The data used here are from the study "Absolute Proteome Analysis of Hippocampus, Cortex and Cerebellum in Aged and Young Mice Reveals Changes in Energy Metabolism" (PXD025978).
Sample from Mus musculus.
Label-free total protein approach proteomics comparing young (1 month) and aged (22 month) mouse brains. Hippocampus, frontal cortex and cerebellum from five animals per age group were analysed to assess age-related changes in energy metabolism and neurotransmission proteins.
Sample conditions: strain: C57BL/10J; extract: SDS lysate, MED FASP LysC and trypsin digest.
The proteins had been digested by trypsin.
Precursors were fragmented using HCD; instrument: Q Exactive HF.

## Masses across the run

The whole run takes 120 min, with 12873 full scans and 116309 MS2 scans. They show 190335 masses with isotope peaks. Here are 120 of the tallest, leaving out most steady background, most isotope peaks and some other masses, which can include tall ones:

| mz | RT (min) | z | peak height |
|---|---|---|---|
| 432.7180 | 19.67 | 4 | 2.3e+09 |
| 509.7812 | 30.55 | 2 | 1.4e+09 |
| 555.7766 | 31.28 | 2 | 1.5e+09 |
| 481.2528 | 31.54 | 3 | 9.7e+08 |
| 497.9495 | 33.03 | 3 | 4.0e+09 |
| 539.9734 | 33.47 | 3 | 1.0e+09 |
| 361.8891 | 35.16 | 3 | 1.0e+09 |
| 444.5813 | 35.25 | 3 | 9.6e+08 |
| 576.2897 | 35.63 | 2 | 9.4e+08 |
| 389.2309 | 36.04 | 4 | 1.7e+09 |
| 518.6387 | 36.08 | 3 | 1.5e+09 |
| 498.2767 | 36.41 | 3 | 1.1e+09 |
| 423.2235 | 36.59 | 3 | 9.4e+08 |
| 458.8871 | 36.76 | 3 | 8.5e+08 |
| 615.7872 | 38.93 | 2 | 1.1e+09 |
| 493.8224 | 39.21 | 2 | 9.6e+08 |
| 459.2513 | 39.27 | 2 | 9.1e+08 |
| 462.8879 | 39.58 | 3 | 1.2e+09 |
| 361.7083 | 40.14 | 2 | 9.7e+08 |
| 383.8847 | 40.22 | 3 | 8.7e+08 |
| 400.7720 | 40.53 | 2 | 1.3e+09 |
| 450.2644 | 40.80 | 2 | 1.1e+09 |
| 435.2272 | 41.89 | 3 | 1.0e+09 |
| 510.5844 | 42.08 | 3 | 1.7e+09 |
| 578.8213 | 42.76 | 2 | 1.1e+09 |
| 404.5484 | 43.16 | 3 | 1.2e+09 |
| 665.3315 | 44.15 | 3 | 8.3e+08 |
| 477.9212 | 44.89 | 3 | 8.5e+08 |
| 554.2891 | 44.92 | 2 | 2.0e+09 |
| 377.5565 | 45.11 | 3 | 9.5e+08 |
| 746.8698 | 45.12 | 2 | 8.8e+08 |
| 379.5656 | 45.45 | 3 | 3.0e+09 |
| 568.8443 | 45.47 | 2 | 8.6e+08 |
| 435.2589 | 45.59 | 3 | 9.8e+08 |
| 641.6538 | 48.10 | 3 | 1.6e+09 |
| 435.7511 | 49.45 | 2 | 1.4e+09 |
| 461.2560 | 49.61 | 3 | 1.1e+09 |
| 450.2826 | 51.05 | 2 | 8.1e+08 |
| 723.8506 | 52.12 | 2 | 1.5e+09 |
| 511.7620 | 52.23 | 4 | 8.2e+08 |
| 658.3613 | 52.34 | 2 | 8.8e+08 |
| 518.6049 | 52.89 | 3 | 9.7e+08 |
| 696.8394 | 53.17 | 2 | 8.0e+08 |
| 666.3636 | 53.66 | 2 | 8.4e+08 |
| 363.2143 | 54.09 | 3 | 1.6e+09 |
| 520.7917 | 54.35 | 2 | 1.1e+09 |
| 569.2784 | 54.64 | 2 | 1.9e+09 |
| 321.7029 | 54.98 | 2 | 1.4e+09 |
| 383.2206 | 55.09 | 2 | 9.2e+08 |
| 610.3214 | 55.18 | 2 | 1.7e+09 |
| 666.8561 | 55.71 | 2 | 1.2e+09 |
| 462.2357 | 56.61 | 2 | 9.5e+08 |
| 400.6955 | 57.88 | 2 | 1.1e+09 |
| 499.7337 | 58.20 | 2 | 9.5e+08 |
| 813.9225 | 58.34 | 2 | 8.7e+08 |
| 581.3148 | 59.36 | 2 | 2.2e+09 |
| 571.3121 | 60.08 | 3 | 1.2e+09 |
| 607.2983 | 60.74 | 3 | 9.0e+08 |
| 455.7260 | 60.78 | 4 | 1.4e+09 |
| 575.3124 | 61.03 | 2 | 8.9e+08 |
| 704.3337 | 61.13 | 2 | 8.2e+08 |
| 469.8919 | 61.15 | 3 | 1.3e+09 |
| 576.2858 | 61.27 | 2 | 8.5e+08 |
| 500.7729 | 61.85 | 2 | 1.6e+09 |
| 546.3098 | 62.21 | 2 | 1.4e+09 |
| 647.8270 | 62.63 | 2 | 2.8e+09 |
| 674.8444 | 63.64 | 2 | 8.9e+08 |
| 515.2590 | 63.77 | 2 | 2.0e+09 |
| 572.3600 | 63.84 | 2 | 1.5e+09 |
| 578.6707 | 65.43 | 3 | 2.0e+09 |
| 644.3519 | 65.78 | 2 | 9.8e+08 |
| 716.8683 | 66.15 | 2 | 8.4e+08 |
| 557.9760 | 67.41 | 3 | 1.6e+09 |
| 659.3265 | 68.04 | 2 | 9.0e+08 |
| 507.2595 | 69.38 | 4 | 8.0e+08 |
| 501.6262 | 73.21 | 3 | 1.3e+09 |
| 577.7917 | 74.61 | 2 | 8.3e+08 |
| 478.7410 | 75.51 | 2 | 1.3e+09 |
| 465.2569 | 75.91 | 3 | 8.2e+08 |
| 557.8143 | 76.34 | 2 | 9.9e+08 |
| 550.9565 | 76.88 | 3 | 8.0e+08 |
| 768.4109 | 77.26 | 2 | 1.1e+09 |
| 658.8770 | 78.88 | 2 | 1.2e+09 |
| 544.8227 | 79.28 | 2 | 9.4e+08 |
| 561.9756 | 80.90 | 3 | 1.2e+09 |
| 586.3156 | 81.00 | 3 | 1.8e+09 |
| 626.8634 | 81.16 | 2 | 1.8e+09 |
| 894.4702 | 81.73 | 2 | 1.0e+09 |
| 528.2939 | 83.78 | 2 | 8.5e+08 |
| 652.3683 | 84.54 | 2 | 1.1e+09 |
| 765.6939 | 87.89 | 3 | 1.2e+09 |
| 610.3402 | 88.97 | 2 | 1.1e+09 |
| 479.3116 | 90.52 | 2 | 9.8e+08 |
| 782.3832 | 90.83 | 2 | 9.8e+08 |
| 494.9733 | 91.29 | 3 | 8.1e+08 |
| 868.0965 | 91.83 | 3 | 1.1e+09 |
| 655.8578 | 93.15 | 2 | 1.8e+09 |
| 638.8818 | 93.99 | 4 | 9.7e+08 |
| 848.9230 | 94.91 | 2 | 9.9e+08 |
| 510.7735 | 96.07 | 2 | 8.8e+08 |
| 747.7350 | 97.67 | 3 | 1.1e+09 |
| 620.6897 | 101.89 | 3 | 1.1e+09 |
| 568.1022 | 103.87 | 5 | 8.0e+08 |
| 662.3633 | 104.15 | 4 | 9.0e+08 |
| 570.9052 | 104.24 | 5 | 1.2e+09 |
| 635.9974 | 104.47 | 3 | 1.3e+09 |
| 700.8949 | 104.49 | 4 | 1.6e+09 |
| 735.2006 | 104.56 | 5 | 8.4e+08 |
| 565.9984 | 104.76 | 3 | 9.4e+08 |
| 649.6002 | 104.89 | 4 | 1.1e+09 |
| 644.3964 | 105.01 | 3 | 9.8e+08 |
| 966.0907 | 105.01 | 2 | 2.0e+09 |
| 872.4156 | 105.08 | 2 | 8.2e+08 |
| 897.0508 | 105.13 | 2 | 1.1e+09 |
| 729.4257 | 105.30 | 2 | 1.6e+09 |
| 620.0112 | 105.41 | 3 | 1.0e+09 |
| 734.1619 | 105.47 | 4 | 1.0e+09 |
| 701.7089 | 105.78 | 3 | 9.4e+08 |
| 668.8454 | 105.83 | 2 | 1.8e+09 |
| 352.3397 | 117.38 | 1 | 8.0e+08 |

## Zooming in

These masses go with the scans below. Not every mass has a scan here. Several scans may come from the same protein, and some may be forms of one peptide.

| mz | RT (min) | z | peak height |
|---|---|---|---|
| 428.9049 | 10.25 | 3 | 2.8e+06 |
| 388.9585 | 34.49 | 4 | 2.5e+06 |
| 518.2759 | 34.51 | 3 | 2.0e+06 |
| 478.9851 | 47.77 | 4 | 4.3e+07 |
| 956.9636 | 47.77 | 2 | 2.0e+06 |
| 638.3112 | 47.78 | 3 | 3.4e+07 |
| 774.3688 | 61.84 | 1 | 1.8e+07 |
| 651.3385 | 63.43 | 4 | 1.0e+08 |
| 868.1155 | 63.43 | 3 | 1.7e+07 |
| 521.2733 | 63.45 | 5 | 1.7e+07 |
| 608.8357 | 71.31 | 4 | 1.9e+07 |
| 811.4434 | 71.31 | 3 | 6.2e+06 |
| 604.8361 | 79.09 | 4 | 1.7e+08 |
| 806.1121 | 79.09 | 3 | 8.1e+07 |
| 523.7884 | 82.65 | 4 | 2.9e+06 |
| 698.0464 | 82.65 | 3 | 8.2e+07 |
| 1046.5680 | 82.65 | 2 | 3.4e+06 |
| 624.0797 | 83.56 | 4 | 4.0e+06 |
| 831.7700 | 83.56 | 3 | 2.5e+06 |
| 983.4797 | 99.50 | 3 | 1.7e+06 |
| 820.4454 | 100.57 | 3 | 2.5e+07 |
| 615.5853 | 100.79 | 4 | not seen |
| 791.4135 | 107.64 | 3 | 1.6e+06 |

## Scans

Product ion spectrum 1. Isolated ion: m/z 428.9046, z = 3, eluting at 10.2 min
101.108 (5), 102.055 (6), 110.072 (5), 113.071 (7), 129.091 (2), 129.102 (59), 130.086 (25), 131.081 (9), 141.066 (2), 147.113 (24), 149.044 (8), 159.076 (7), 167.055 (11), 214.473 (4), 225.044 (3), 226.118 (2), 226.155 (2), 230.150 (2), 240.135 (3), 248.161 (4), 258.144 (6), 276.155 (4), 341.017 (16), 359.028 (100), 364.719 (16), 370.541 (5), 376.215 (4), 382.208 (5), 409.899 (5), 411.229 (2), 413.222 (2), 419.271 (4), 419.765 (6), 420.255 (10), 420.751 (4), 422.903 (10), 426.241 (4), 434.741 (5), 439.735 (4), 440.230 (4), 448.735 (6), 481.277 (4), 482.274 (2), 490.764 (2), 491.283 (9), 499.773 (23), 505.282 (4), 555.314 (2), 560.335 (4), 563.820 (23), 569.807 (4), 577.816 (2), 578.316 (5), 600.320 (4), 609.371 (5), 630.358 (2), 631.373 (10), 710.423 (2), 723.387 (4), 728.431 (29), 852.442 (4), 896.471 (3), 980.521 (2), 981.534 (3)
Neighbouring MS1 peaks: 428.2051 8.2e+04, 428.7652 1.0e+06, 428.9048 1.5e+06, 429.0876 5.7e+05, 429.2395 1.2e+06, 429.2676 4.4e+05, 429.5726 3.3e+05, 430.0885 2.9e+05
Peak labels:
147.113: y1 +K
276.155: y2 +E
499.773: y9^2
563.820: y10^2 +K
376.215: y10^3
409.899: y11^3 +T
159.076: b2 +GT
413.222: b8^2
896.471: b9 +A
448.735: b9^2
505.282: b10^2 +L
569.807: b11^2 +E
129.102: y1-H2O
130.086: y1-NH3
258.144: y2-H2O
980.521: y9-H2O
490.764: y9-H2O^2
555.314: y10-NH3^2
141.066: b2-H2O
439.735: b9-H2O^2
440.230: b9-NH3^2
131.081: a2
422.903: precursor-H2O^3
101.108: K immonium
102.055: E immonium
Peptide candidates:
1. GTKNRPGNALEK: 0.99
Probable second peptide in the scan: KPAAAAVTK (2+, m/z 428.76): b2 226.155, y2 248.161, b7 609.371, y7 631.373, b8 710.423, y8 728.431

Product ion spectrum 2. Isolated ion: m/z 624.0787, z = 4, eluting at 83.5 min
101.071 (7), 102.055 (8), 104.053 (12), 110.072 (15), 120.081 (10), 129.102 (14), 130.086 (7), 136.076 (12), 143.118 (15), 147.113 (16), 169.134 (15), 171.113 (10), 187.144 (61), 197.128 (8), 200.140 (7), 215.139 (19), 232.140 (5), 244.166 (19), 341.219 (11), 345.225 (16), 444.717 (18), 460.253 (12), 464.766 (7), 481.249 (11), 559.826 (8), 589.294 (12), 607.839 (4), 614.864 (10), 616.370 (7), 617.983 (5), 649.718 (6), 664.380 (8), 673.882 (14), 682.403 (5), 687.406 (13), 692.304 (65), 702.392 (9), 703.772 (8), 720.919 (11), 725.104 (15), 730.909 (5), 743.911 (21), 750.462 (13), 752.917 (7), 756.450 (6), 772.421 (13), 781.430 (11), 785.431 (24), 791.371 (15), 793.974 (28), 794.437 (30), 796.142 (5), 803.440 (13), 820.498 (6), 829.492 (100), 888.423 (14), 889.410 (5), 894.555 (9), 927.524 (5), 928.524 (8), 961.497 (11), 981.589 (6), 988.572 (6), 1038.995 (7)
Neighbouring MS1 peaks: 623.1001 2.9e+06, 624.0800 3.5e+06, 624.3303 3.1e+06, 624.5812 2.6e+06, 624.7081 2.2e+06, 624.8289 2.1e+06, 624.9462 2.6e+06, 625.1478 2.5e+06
Peak labels:
232.140: y2 +GR
345.225: y3 +I
460.253: y4 +D
589.294: y5 +E
692.304: y6 +C
791.371: y7 +V
888.423: y8 +P
444.717: y8^2
341.219: b3 +NIL
682.403: b6 +RNA
894.555: b8 +LV
981.589: b9 +S
559.826: b10^2 +H
616.370: b11^2 +L
673.882: b12^2 +D
702.392: b13^2 +G
752.917: b14^2 +T
803.440: b15^2 +T
743.911: b14-H2O^2
794.437: b15-H2O^2
200.140: a2
102.055: E immonium
110.072: H immonium
Peptide candidates:
1. NILRNALVSHLDGTTPVCEDIGR: 0.99

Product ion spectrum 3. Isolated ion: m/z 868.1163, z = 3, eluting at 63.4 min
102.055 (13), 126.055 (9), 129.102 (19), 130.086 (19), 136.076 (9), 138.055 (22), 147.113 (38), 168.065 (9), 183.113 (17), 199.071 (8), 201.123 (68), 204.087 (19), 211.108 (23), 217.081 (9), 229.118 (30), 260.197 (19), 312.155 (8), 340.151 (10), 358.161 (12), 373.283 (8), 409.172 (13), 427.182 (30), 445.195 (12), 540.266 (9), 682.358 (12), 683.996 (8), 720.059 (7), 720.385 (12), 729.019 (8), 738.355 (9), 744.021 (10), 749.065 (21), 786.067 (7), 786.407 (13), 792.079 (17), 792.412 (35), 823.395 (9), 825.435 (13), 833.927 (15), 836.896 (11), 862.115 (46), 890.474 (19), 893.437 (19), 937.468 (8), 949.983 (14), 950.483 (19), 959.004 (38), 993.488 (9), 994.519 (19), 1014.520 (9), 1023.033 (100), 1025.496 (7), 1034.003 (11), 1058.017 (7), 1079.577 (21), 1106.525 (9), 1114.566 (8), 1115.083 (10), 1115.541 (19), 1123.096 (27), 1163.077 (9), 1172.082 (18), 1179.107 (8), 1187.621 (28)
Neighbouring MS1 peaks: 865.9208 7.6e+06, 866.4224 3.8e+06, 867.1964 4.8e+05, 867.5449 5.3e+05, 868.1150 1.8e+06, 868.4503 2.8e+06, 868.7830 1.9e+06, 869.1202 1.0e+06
Peak labels:
147.113: y1 +K
260.197: y2 +I
373.283: y3 +L
833.927: y14^2
890.474: y15^2 +L
959.004: y16^2 +H
994.519: y17^2 +A
1023.033: y18^2 +G
1079.577: y19^2 +I
1123.096: y20^2 +S
749.065: y20^3
1187.621: y21^2 +E
792.079: y21^3
229.118: b2 +EV
358.161: b3 +E
445.195: b4 +S
823.395: b8
1034.003: b19^2
1115.541: b20^2 +Y
1172.082: b21^2 +L
129.102: y1-H2O
130.086: y1-NH3
950.483: y16-NH3^2
1014.520: y18-NH3^2
1114.566: y20-NH3^2
1179.107: y21-NH3^2
211.108: b2-H2O
340.151: b3-H2O
427.182: b4-H2O
540.266: b5-H2O
1025.496: b19-NH3^2
1106.525: b20-H2O^2
1163.077: b21-H2O^2
102.055: a1
201.123: a2
862.115: precursor-H2O^3
199.071: internal ES-H2O
217.081: internal ES
136.076: Y immonium
792.412: y21^3 M+1
Peptide candidates:
1. EVESIGAHLNAYSTREHTAYLIK: 0.99

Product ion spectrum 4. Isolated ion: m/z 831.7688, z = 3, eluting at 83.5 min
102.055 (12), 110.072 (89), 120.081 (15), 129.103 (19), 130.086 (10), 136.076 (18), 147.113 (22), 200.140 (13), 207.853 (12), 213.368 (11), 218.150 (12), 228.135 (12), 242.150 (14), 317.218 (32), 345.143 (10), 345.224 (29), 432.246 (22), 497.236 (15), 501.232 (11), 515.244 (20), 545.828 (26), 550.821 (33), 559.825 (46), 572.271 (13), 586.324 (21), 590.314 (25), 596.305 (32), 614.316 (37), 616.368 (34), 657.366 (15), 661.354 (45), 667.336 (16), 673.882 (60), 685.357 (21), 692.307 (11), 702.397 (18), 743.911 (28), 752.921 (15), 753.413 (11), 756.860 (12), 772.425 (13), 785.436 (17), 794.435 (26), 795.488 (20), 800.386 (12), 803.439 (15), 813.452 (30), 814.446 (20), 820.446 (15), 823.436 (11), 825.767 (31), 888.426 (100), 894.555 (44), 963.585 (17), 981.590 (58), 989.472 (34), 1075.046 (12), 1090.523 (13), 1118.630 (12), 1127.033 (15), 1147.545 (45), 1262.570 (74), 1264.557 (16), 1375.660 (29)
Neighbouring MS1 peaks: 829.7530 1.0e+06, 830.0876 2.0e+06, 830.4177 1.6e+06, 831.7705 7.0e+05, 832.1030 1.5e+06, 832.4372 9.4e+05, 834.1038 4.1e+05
Same neutral mass as scan 2, in a different charge state and at about the same time. The peaks in common include scan 2's b11^2, b12^2, b13^2, b14^2, b15^2, y3, y6 and y8.
Peak labels:
345.224: y3 +IGR
692.307: y6 +CED
888.426: y8 +PV
989.472: y9 +T
1090.523: y10 +T
1147.545: y11 +G
1262.570: y12 +D
1375.660: y13 +L
756.860: y14^2 +H
800.386: y15^2 +S
228.135: b2 +NI
795.488: b7
894.555: b8 +V
981.590: b9 +S
1118.630: b10 +H
559.825: b10^2
616.368: b11^2 +L
673.882: b12^2 +D
702.397: b13^2 +G
752.921: b14^2 +T
803.439: b15^2 +T
1075.046: b20^2
572.271: y5-NH3
963.585: b9-H2O
550.821: b10-H2O^2
743.911: b14-H2O^2
794.435: b15-H2O^2
200.140: a2
825.767: precursor-H2O^3
102.055: E immonium
110.072: H immonium
Peptide candidates:
1. NILRNALVSHLDGTTPVCEDIGR: 0.99

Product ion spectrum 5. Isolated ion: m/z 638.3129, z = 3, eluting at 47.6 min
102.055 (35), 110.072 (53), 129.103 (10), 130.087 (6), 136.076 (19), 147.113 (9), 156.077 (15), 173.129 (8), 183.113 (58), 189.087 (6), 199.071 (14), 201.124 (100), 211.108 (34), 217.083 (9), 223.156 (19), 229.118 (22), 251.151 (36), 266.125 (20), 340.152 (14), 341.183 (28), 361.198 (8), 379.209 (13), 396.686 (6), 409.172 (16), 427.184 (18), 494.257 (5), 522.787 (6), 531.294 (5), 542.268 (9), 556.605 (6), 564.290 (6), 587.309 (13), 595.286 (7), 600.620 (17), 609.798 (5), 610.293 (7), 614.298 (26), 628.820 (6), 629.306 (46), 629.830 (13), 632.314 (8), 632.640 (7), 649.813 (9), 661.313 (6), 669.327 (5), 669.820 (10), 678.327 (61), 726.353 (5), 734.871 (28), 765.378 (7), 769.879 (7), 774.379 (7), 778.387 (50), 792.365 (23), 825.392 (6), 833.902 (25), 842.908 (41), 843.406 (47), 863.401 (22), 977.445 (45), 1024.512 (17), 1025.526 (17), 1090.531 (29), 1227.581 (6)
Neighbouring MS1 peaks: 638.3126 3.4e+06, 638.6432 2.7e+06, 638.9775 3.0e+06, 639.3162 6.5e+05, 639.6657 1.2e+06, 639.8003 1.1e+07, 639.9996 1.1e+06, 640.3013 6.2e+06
Relative to scan 3, this peptide measures about 689.41 Da lighter. Shared peaks include that scan's b2. Moved by the same mass, divided by the ion's charge: scan 3's y16^2 to 614.298 (y10^2 here), y17^2 to 649.813 (y11^2 here), y18^2 to 678.327 (y12^2 here), y19^2 to 734.871 (y13^2 here), y20^2 to 778.387 (y14^2 here).
Peak labels:
156.077: y1 +H
542.268: y4 +TRE
629.306: y5 +S
792.365: y6 +Y
396.686: y6^2
863.401: y7 +A
977.445: y8 +N
1090.531: y9 +L
1227.581: y10 +H
614.298: y10^2
649.813: y11^2 +A
678.327: y12^2 +G
734.871: y13^2 +I
778.387: y14^2 +S
842.908: y15^2 +E
229.118: b2 +EV
669.327: y12-H2O^2
669.820: y12-NH3^2
726.353: y13-NH3^2
769.879: y14-NH3^2
833.902: y15-H2O^2
211.108: b2-H2O
340.152: b3-H2O
427.184: b4-H2O
102.055: a1
201.124: a2
632.640: precursor-NH3^3
189.087: internal ST
199.071: internal ES-H2O
217.083: internal ES
223.156: internal HL-CO
251.151: internal HL
266.125: internal GAH
379.209: internal IGAH
110.072: H immonium
136.076: Y immonium
843.406: y15^2 M+1
Peptide candidates:
1. EVESIGAHLNAYSTREH: 0.99

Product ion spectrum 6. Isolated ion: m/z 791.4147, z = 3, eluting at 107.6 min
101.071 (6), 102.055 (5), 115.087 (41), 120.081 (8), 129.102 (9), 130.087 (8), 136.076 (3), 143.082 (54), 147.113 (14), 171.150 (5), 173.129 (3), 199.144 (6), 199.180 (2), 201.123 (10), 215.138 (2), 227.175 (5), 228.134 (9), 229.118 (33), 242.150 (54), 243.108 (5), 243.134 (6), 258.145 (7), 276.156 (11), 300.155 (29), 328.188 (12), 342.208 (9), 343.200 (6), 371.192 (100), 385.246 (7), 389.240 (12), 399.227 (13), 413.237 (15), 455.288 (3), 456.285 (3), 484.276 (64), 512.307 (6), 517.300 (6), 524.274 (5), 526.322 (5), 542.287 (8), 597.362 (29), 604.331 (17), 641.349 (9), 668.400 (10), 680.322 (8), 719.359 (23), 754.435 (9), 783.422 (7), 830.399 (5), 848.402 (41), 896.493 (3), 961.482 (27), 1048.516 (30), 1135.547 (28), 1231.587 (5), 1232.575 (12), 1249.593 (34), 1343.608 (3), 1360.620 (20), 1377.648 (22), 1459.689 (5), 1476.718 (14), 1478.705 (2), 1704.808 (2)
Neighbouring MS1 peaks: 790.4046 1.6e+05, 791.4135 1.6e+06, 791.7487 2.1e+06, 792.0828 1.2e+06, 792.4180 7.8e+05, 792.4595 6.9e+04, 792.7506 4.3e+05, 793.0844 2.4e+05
Peak labels:
147.113: y1 +K
276.156: y2 +E
389.240: y3 +I
517.300: y4 +Q
604.331: y5 +S
719.359: y6 +D
848.402: y7 +E
961.482: y8 +L
1048.516: y9 +S
1135.547: y10 +S
1249.593: y11 +N
1377.648: y12 +Q
1476.718: y13 +V
143.082: b1 +(+43.01)-V
242.150: b2 +V
371.192: b3 +E
484.276: b4 +L
597.362: b5 +L
668.400: b6 +A
783.422: b7 +D
129.102: y1-H2O
130.087: y1-NH3
258.145: y2-H2O
1231.587: y11-H2O
1232.575: y11-NH3
1360.620: y12-NH3
680.322: y12-H2O^2
1459.689: y13-NH3
115.087: a1
343.200: a3
456.285: a4
173.129: internal SL-CO
199.180: internal LL-CO
201.123: internal SL
215.138: internal EL-CO
227.175: internal LL
228.134: internal VQ
229.118: internal VE
243.108: internal QN
243.134: internal EL
300.155: internal LAD
328.188: internal DIV
399.227: internal ADIV
413.237: internal LLAD
455.288: internal VELL
101.071: Q immonium
102.055: E immonium
Peptide candidates:
1. (+43.01)-VVELLADIVQNSSLEDSQIEK: 0.90

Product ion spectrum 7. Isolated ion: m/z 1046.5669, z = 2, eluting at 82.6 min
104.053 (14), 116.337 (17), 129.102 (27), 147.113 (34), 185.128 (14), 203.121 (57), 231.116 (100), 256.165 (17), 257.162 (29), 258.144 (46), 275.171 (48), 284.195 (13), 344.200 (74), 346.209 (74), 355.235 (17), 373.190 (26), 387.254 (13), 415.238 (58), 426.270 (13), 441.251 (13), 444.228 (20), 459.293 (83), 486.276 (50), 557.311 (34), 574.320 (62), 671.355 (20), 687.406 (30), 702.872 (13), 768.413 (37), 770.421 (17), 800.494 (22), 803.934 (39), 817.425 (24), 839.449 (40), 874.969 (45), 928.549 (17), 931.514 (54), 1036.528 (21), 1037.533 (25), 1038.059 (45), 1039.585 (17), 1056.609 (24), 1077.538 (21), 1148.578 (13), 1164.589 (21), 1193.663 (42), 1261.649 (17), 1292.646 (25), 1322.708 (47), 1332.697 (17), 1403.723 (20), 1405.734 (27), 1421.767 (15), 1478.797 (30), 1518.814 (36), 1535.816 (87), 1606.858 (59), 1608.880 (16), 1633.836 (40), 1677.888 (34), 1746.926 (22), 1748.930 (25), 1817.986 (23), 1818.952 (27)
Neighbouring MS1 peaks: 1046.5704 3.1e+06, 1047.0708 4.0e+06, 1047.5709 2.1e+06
Peak labels:
147.113: y1 +K
275.171: y2 +Q
346.209: y3 +A
459.293: y4 +L
574.320: y5 +D
687.406: y6 +L
800.494: y7 +L
928.549: y8 +Q
1056.609: y9 +Q
1193.663: y10 +H
1322.708: y11 +E
1421.767: y12 +V
1478.797: y13 +G
1535.816: y14 +G
768.413: y14^2
1606.858: y15 +A
803.934: y15^2
1677.888: y16 +A
839.449: y16^2
1748.930: y17 +A
874.969: y17^2
931.514: y18^2 +L
231.116: b2 +MV
344.200: b3 +L
415.238: b4 +A
486.276: b5 +A
557.311: b6 +A
671.355: b8 +GG
770.421: b9 +V
1036.528: b11 +EH
1164.589: b12 +Q
1292.646: b13 +Q
1405.734: b14 +L
1518.814: b15 +L
1633.836: b16 +D
817.425: b16^2
1746.926: b17 +L
129.102: y1-H2O
257.162: y2-H2O
258.144: y2-NH3
1039.585: y9-NH3
702.872: y12-NH3^2
203.121: a2
1038.059: precursor-NH3^2
185.128: internal LA
256.165: internal LAA
284.195: internal VLA
355.235: internal QLL
104.053: M immonium
1037.533: b11 M+1
Peptide candidates:
1. MVLAAAGGVEHQQLLDLAQK: 0.99

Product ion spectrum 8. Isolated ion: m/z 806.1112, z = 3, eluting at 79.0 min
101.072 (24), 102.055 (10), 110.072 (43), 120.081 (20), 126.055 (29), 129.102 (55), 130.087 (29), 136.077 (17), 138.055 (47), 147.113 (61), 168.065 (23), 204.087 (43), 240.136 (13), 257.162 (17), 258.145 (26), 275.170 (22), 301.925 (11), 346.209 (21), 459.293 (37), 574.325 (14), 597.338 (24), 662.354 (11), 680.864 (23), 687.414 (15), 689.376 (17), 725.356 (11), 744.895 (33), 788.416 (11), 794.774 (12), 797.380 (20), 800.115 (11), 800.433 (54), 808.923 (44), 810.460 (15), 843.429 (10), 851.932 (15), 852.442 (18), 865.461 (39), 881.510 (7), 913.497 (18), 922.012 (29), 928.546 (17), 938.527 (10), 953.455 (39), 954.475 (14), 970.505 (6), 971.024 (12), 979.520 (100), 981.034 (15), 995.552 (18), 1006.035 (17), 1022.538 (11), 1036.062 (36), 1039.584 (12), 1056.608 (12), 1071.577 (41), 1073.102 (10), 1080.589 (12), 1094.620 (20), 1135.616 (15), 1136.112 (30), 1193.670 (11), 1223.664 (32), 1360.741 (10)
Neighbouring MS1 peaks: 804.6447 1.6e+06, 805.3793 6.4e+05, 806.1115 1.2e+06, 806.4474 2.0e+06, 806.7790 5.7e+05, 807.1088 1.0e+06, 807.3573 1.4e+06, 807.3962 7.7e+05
Compared with scan 7, the neutral mass is about 324.19 Da heavier. Recurring here: scan 7's y2, y3, y4, y5, y6, y8, y9 and y10. Moved by the same mass: that scan's b5 to 810.460 (b8 here), b6 to 881.510 (b9 here), b8 to 995.552 (b11 here), b9 to 1094.620 (b12 here), b11 to 1360.741 (b14 here).
Peak labels:
147.113: y1 +K
275.170: y2 +Q
346.209: y3 +A
459.293: y4 +L
574.325: y5 +D
687.414: y6 +L
928.546: y8 +QL
1056.608: y9 +Q
1193.670: y10 +H
597.338: y10^2
981.034: y19^2
810.460: b8
881.510: b9 +A
938.527: b10 +G
995.552: b11 +G
1094.620: b12 +V
1223.664: b13 +E
1360.741: b14 +H
680.864: b14^2
744.895: b15^2 +Q
808.923: b16^2 +Q
865.461: b17^2 +L
922.012: b18^2 +L
979.520: b19^2 +D
1036.062: b20^2 +L
1071.577: b21^2 +A
1135.616: b22^2 +Q
129.102: y1-H2O
130.087: y1-NH3
257.162: y2-H2O
258.145: y2-NH3
1039.584: y9-NH3
913.497: b18-NH3^2
970.505: b19-H2O^2
800.115: precursor-H2O^3
800.433: precursor-NH3^3
101.072: Q immonium
102.055: E immonium
110.072: H immonium
1136.112: b22^2 M+1
Peptide candidates:
1. APRMVLAAAGGVEHQQLLDLAQK: 0.99

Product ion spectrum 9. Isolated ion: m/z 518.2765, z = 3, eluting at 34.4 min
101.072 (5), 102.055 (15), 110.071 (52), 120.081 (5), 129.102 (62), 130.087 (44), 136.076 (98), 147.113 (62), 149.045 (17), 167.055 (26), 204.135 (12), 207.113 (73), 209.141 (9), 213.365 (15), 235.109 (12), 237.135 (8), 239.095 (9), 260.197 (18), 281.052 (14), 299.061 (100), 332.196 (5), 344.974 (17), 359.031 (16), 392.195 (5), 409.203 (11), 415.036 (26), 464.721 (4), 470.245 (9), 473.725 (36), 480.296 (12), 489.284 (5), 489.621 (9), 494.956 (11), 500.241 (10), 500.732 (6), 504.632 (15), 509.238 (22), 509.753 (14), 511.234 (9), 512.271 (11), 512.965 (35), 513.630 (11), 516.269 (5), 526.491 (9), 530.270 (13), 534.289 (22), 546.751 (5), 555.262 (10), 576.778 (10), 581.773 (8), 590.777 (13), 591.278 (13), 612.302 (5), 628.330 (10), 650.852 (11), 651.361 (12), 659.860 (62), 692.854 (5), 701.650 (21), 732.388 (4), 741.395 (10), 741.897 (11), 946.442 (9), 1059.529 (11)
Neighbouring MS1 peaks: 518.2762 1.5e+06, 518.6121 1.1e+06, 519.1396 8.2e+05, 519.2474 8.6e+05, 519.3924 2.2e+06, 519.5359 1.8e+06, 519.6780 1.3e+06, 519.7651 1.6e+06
Compared with scan 3, this peptide measures about 1049.52 Da lighter. Recurring here: scan 3's y1 and y2. Shifted by that mass, divided by the ion's charge: scan 3's b19^2 to 509.238 (b9^2 here), b20^2 to 590.777 (b10^2 here).
Peak labels:
147.113: y1 +K
260.197: y2 +I
659.860: y11^2
741.395: y12^2 +Y
235.109: b2 +AY
946.442: b8
473.725: b8^2
509.238: b9^2 +A
590.777: b10^2 +Y
129.102: y1-H2O
130.087: y1-NH3
650.852: y11-H2O^2
732.388: y12-H2O^2
464.721: b8-H2O^2
500.241: b9-H2O^2
500.732: b9-NH3^2
581.773: b10-H2O^2
207.113: a2
512.271: precursor-H2O^3
102.055: E immonium
110.071: H immonium
136.076: Y immonium
591.278: b10^2 M+1
741.897: y12^2 M+1
Peptide candidates:
1. AYSTREHTAYLIK: 0.99

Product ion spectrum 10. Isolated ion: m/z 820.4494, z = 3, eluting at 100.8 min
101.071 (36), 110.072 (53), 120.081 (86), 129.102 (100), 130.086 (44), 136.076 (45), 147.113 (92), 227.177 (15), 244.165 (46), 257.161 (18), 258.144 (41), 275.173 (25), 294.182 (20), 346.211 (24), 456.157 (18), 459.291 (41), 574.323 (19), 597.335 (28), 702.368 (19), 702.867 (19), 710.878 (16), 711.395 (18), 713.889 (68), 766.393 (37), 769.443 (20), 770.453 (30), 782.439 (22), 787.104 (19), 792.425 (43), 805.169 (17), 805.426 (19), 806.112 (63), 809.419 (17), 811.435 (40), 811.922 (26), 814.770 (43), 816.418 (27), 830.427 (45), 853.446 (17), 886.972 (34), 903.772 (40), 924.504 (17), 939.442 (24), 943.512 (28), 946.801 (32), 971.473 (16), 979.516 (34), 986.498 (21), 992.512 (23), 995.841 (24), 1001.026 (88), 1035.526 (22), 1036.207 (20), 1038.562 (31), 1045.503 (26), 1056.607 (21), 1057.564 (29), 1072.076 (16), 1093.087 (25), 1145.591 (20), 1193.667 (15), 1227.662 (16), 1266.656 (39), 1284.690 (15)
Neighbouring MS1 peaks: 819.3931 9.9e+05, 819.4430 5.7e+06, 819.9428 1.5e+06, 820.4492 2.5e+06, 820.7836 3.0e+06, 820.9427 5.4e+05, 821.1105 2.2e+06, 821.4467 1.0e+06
Peak labels: no assignments
Peptide candidates: no confident match

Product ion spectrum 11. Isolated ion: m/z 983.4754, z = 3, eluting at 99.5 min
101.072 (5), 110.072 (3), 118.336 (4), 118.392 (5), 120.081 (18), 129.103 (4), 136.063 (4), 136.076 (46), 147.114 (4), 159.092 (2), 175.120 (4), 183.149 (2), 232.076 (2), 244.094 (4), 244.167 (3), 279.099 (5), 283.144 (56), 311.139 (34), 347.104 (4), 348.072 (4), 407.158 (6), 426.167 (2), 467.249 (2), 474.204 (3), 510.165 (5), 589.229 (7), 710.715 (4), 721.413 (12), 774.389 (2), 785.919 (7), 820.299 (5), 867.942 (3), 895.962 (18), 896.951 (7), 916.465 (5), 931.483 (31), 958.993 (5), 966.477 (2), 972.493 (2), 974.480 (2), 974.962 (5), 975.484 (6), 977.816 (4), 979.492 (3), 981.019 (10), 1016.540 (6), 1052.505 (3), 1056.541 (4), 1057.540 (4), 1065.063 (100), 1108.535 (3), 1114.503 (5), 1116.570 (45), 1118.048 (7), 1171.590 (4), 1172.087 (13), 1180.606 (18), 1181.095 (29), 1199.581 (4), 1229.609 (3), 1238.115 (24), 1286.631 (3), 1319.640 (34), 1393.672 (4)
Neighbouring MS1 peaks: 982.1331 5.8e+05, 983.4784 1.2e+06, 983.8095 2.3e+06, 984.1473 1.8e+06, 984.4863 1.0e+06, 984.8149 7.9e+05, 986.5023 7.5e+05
Peak labels:
175.120: y1 +R
721.413: y5
467.249: y7^2 +PD
785.919: y13^2
895.962: y15^2 +GY
931.483: y16^2 +A
981.019: y17^2 +V
1016.540: y18^2 +A
1065.063: y19^2 +P
1116.570: y20^2 +C
1180.606: y21^2 +Q
1238.115: y22^2 +D
1319.640: y23^2 +Y
311.139: b2 +YF
474.204: b3 +Y
589.229: b4 +D
820.299: b6 +QC
916.465: y7-NH3
972.493: y17-NH3^2
1056.541: y19-NH3^2
1171.590: y21-H2O^2
1172.087: y21-NH3^2
1229.609: y22-NH3^2
283.144: a2
232.076: internal QC
244.094: internal DQ
279.099: internal YD
347.104: internal DQC
407.158: internal YDQ
426.167: internal FYD
510.165: internal YDQC
101.072: Q immonium
120.081: F immonium
136.076: Y immonium
Peptide candidates:
1. YFYDQCPAVAGYGPIEQLPDYNRIR: 0.99

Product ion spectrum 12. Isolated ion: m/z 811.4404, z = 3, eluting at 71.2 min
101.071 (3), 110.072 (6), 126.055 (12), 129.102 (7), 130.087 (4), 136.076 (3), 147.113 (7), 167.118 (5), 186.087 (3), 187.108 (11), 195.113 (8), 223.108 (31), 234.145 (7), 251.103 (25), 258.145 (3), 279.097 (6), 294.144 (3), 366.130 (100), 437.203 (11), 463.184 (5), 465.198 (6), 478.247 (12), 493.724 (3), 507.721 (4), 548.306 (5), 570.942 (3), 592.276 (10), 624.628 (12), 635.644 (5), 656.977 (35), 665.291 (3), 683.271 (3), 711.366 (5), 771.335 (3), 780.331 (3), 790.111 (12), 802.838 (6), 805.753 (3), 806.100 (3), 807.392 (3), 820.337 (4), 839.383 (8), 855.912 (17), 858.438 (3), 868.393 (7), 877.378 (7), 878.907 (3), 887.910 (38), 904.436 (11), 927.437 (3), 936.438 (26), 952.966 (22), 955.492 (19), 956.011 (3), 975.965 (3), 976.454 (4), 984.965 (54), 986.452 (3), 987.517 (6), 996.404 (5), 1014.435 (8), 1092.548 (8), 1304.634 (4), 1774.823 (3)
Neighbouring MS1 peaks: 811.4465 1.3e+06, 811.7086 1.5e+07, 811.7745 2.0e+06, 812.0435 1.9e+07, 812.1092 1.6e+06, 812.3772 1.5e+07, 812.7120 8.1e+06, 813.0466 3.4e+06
Peak labels:
147.113: y1 +K
987.517: b19^2
129.102: y1-H2O
130.087: y1-NH3
258.145: y2-NH3
790.111: precursor-CH4SO^3
805.753: precursor-NH3^3
101.071: Q immonium
110.072: H immonium
Peptide candidates:
1. APRM(+15.99)VLAAAGGVEHQQLLDLAQK: 0.60
Probable second peptide in the scan: SYDVPPPPM(+15.99)EPDHPFYSNISK (3+, m/z 811.71): y2 234.145, b2 251.103, b3 366.130, b4 465.198, y5 548.306, y6 711.366, y7 858.438, y8 955.492, y9 1092.548, y11 1304.634

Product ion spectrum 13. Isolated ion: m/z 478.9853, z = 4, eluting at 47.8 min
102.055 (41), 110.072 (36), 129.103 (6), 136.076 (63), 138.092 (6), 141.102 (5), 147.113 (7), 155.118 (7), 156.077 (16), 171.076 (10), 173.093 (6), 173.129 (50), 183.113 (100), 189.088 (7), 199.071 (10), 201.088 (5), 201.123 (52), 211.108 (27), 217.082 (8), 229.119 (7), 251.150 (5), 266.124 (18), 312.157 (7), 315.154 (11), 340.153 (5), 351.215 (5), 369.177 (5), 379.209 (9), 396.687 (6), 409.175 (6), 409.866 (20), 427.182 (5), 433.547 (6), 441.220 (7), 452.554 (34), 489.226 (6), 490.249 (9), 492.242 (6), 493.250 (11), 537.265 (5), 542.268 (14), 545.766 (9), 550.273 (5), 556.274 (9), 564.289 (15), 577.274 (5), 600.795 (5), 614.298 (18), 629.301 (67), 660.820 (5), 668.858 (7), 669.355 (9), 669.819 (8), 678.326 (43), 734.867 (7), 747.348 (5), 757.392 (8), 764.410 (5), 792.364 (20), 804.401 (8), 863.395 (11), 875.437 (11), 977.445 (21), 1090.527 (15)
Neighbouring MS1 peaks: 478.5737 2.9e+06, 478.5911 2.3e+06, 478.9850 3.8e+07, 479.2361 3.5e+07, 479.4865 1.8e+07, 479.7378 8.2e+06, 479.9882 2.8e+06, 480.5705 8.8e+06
Same neutral mass as scan 5, in a different charge state and at about the same time. The peaks in common include that scan's y6, y6^2, y7, y8, y9, y10^2, y12^2 and y13^2.
Peak labels:
156.077: y1 +H
441.220: y3 +RE
542.268: y4 +T
629.301: y5 +S
315.154: y5^2
792.364: y6 +Y
396.687: y6^2
863.395: y7 +A
977.445: y8 +N
489.226: y8^2
1090.527: y9 +L
545.766: y9^2
614.298: y10^2 +H
409.866: y10^3
433.547: y11^3 +A
678.326: y12^2 +G
452.554: y12^3
734.867: y13^2 +I
490.249: y13^3
229.119: b2 +EV
669.819: y12-NH3^2
211.108: b2-H2O
340.153: b3-H2O
427.182: b4-H2O
102.055: a1
201.123: a2
171.076: internal ST-H2O
189.088: internal ST
199.071: internal ES-H2O
217.082: internal ES
251.150: internal HL
266.124: internal GAH
379.209: internal IGAH
110.072: H immonium
136.076: Y immonium
Peptide candidates:
1. EVESIGAHLNAYSTREH: 0.99

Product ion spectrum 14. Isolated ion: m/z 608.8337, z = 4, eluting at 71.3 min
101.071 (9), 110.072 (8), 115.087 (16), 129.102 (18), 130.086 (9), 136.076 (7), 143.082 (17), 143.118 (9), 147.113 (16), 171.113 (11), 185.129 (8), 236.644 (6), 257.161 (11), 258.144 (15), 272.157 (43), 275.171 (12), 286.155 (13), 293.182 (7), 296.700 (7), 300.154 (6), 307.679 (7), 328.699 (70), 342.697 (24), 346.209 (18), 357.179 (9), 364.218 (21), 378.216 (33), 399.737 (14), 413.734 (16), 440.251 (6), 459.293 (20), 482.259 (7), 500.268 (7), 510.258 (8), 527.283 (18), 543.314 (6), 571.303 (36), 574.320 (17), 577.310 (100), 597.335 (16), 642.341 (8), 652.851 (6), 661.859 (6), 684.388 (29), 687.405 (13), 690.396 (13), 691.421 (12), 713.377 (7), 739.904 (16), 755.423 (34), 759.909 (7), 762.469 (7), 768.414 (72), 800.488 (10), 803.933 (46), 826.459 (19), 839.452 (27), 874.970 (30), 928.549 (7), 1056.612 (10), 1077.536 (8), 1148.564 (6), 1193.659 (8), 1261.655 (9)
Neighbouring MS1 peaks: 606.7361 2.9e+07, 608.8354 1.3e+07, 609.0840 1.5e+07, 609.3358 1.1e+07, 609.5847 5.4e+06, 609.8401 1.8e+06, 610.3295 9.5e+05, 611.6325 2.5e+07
Relative to scan 8, the neutral mass is about 15.99 Da heavier. Recurring here: that scan's y3, y4, y5, y6, y8, y9, y10 and y10^2. Moved by the same mass: that scan's b8 to 826.459.
Peak labels:
147.113: y1 +K
275.171: y2 +Q
346.209: y3 +A
459.293: y4 +L
574.320: y5 +D
687.405: y6 +L
800.488: y7 +L
928.549: y8 +Q
1056.612: y9 +Q
1193.659: y10 +H
597.335: y10^2
661.859: y11^2 +E
739.904: y13^2 +GV
768.414: y14^2 +G
803.933: y15^2 +A
839.452: y16^2 +A
874.970: y17^2 +A
571.303: b5
286.155: b5^2
684.388: b6 +L
342.697: b6^2
755.423: b7 +A
378.216: b7^2
826.459: b8 +A
413.734: b8^2
129.102: y1-H2O
130.086: y1-NH3
257.161: y2-H2O
258.144: y2-NH3
652.851: y11-H2O^2
691.421: b7-CH4SO
762.469: b8-CH4SO
440.251: b9-H2O^2
115.087: internal AA-CO
143.082: internal AA
185.129: internal LA
300.154: internal DLA
500.268: internal PRM(+15.99)V
101.071: Q immonium
110.072: H immonium
Peptide candidates:
1. APRM(+15.99)VLAAAGGVEHQQLLDLAQK: 0.99

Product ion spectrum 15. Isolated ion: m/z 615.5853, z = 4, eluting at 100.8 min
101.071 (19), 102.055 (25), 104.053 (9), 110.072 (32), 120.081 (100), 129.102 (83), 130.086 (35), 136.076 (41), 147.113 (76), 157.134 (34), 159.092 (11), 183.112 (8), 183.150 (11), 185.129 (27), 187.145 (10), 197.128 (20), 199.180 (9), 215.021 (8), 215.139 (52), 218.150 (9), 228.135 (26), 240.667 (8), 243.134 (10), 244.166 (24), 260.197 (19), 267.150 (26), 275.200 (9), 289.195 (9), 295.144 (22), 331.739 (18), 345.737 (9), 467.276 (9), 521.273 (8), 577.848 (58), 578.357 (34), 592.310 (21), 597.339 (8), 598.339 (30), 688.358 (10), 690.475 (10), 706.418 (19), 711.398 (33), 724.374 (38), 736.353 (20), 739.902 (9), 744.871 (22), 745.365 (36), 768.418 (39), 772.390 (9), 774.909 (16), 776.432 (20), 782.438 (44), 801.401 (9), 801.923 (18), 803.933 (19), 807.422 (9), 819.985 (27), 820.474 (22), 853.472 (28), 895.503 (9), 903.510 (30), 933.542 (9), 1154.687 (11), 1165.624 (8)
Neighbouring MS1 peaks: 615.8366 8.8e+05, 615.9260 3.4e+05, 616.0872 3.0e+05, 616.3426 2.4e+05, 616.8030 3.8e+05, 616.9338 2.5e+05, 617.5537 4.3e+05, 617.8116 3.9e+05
Peak labels: no assignments
Peptide candidates: no reliable match

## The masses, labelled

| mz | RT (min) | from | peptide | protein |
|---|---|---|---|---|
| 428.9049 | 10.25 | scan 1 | GTKNRPGNALEK | Uqcrc1 |
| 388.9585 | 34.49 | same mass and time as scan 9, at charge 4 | AYSTREHTAYLIK | Uqcrc1 |
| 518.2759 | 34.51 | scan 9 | AYSTREHTAYLIK | Uqcrc1 |
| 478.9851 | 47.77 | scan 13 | EVESIGAHLNAYSTREH | Uqcrc1 |
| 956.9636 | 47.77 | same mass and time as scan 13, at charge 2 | EVESIGAHLNAYSTREH | Uqcrc1 |
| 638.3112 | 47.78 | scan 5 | EVESIGAHLNAYSTREH | Uqcrc1 |
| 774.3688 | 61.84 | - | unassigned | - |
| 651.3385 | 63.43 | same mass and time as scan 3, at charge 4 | EVESIGAHLNAYSTREHTAYLIK | Uqcrc1 |
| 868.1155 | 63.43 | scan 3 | EVESIGAHLNAYSTREHTAYLIK | Uqcrc1 |
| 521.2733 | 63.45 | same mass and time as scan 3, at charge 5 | EVESIGAHLNAYSTREHTAYLIK | Uqcrc1 |
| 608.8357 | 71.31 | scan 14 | APRM(+15.99)VLAAAGGVEHQQLLDLAQK | Uqcrc1 |
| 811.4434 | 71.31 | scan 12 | APRM(+15.99)VLAAAGGVEHQQLLDLAQK (uncertain) | Uqcrc1, if the peptide is right |
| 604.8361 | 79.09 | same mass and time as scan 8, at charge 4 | APRMVLAAAGGVEHQQLLDLAQK | Uqcrc1 |
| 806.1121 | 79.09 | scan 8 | APRMVLAAAGGVEHQQLLDLAQK | Uqcrc1 |
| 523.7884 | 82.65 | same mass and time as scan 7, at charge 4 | MVLAAAGGVEHQQLLDLAQK | Uqcrc1 |
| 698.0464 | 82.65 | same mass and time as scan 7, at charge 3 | MVLAAAGGVEHQQLLDLAQK | Uqcrc1 |
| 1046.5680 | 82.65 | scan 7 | MVLAAAGGVEHQQLLDLAQK | Uqcrc1 |
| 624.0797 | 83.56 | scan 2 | NILRNALVSHLDGTTPVCEDIGR | Uqcrc1 |
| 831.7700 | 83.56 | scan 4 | NILRNALVSHLDGTTPVCEDIGR | Uqcrc1 |
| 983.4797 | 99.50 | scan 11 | YFYDQCPAVAGYGPIEQLPDYNRIR | Uqcrc1 |
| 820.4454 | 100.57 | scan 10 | unassigned | - |
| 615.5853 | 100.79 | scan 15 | unassigned | - |
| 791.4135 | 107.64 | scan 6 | (+43.01)-VVELLADIVQNSSLEDSQIEK | Uqcrc1 |

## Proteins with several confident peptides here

- Scans 1, 2, 3, 4, 5, 6, 7, 8, 9, 11, 13 and 14: 9 peptides of Cytochrome b-c1 complex subunit 1, mitochondrial (Uqcrc1, Q9CZ13). These scans cover residues 100-134, 143-163, 226-248, 393-415 and 448-472 of its 480 residues. Scan 12 may belong here too.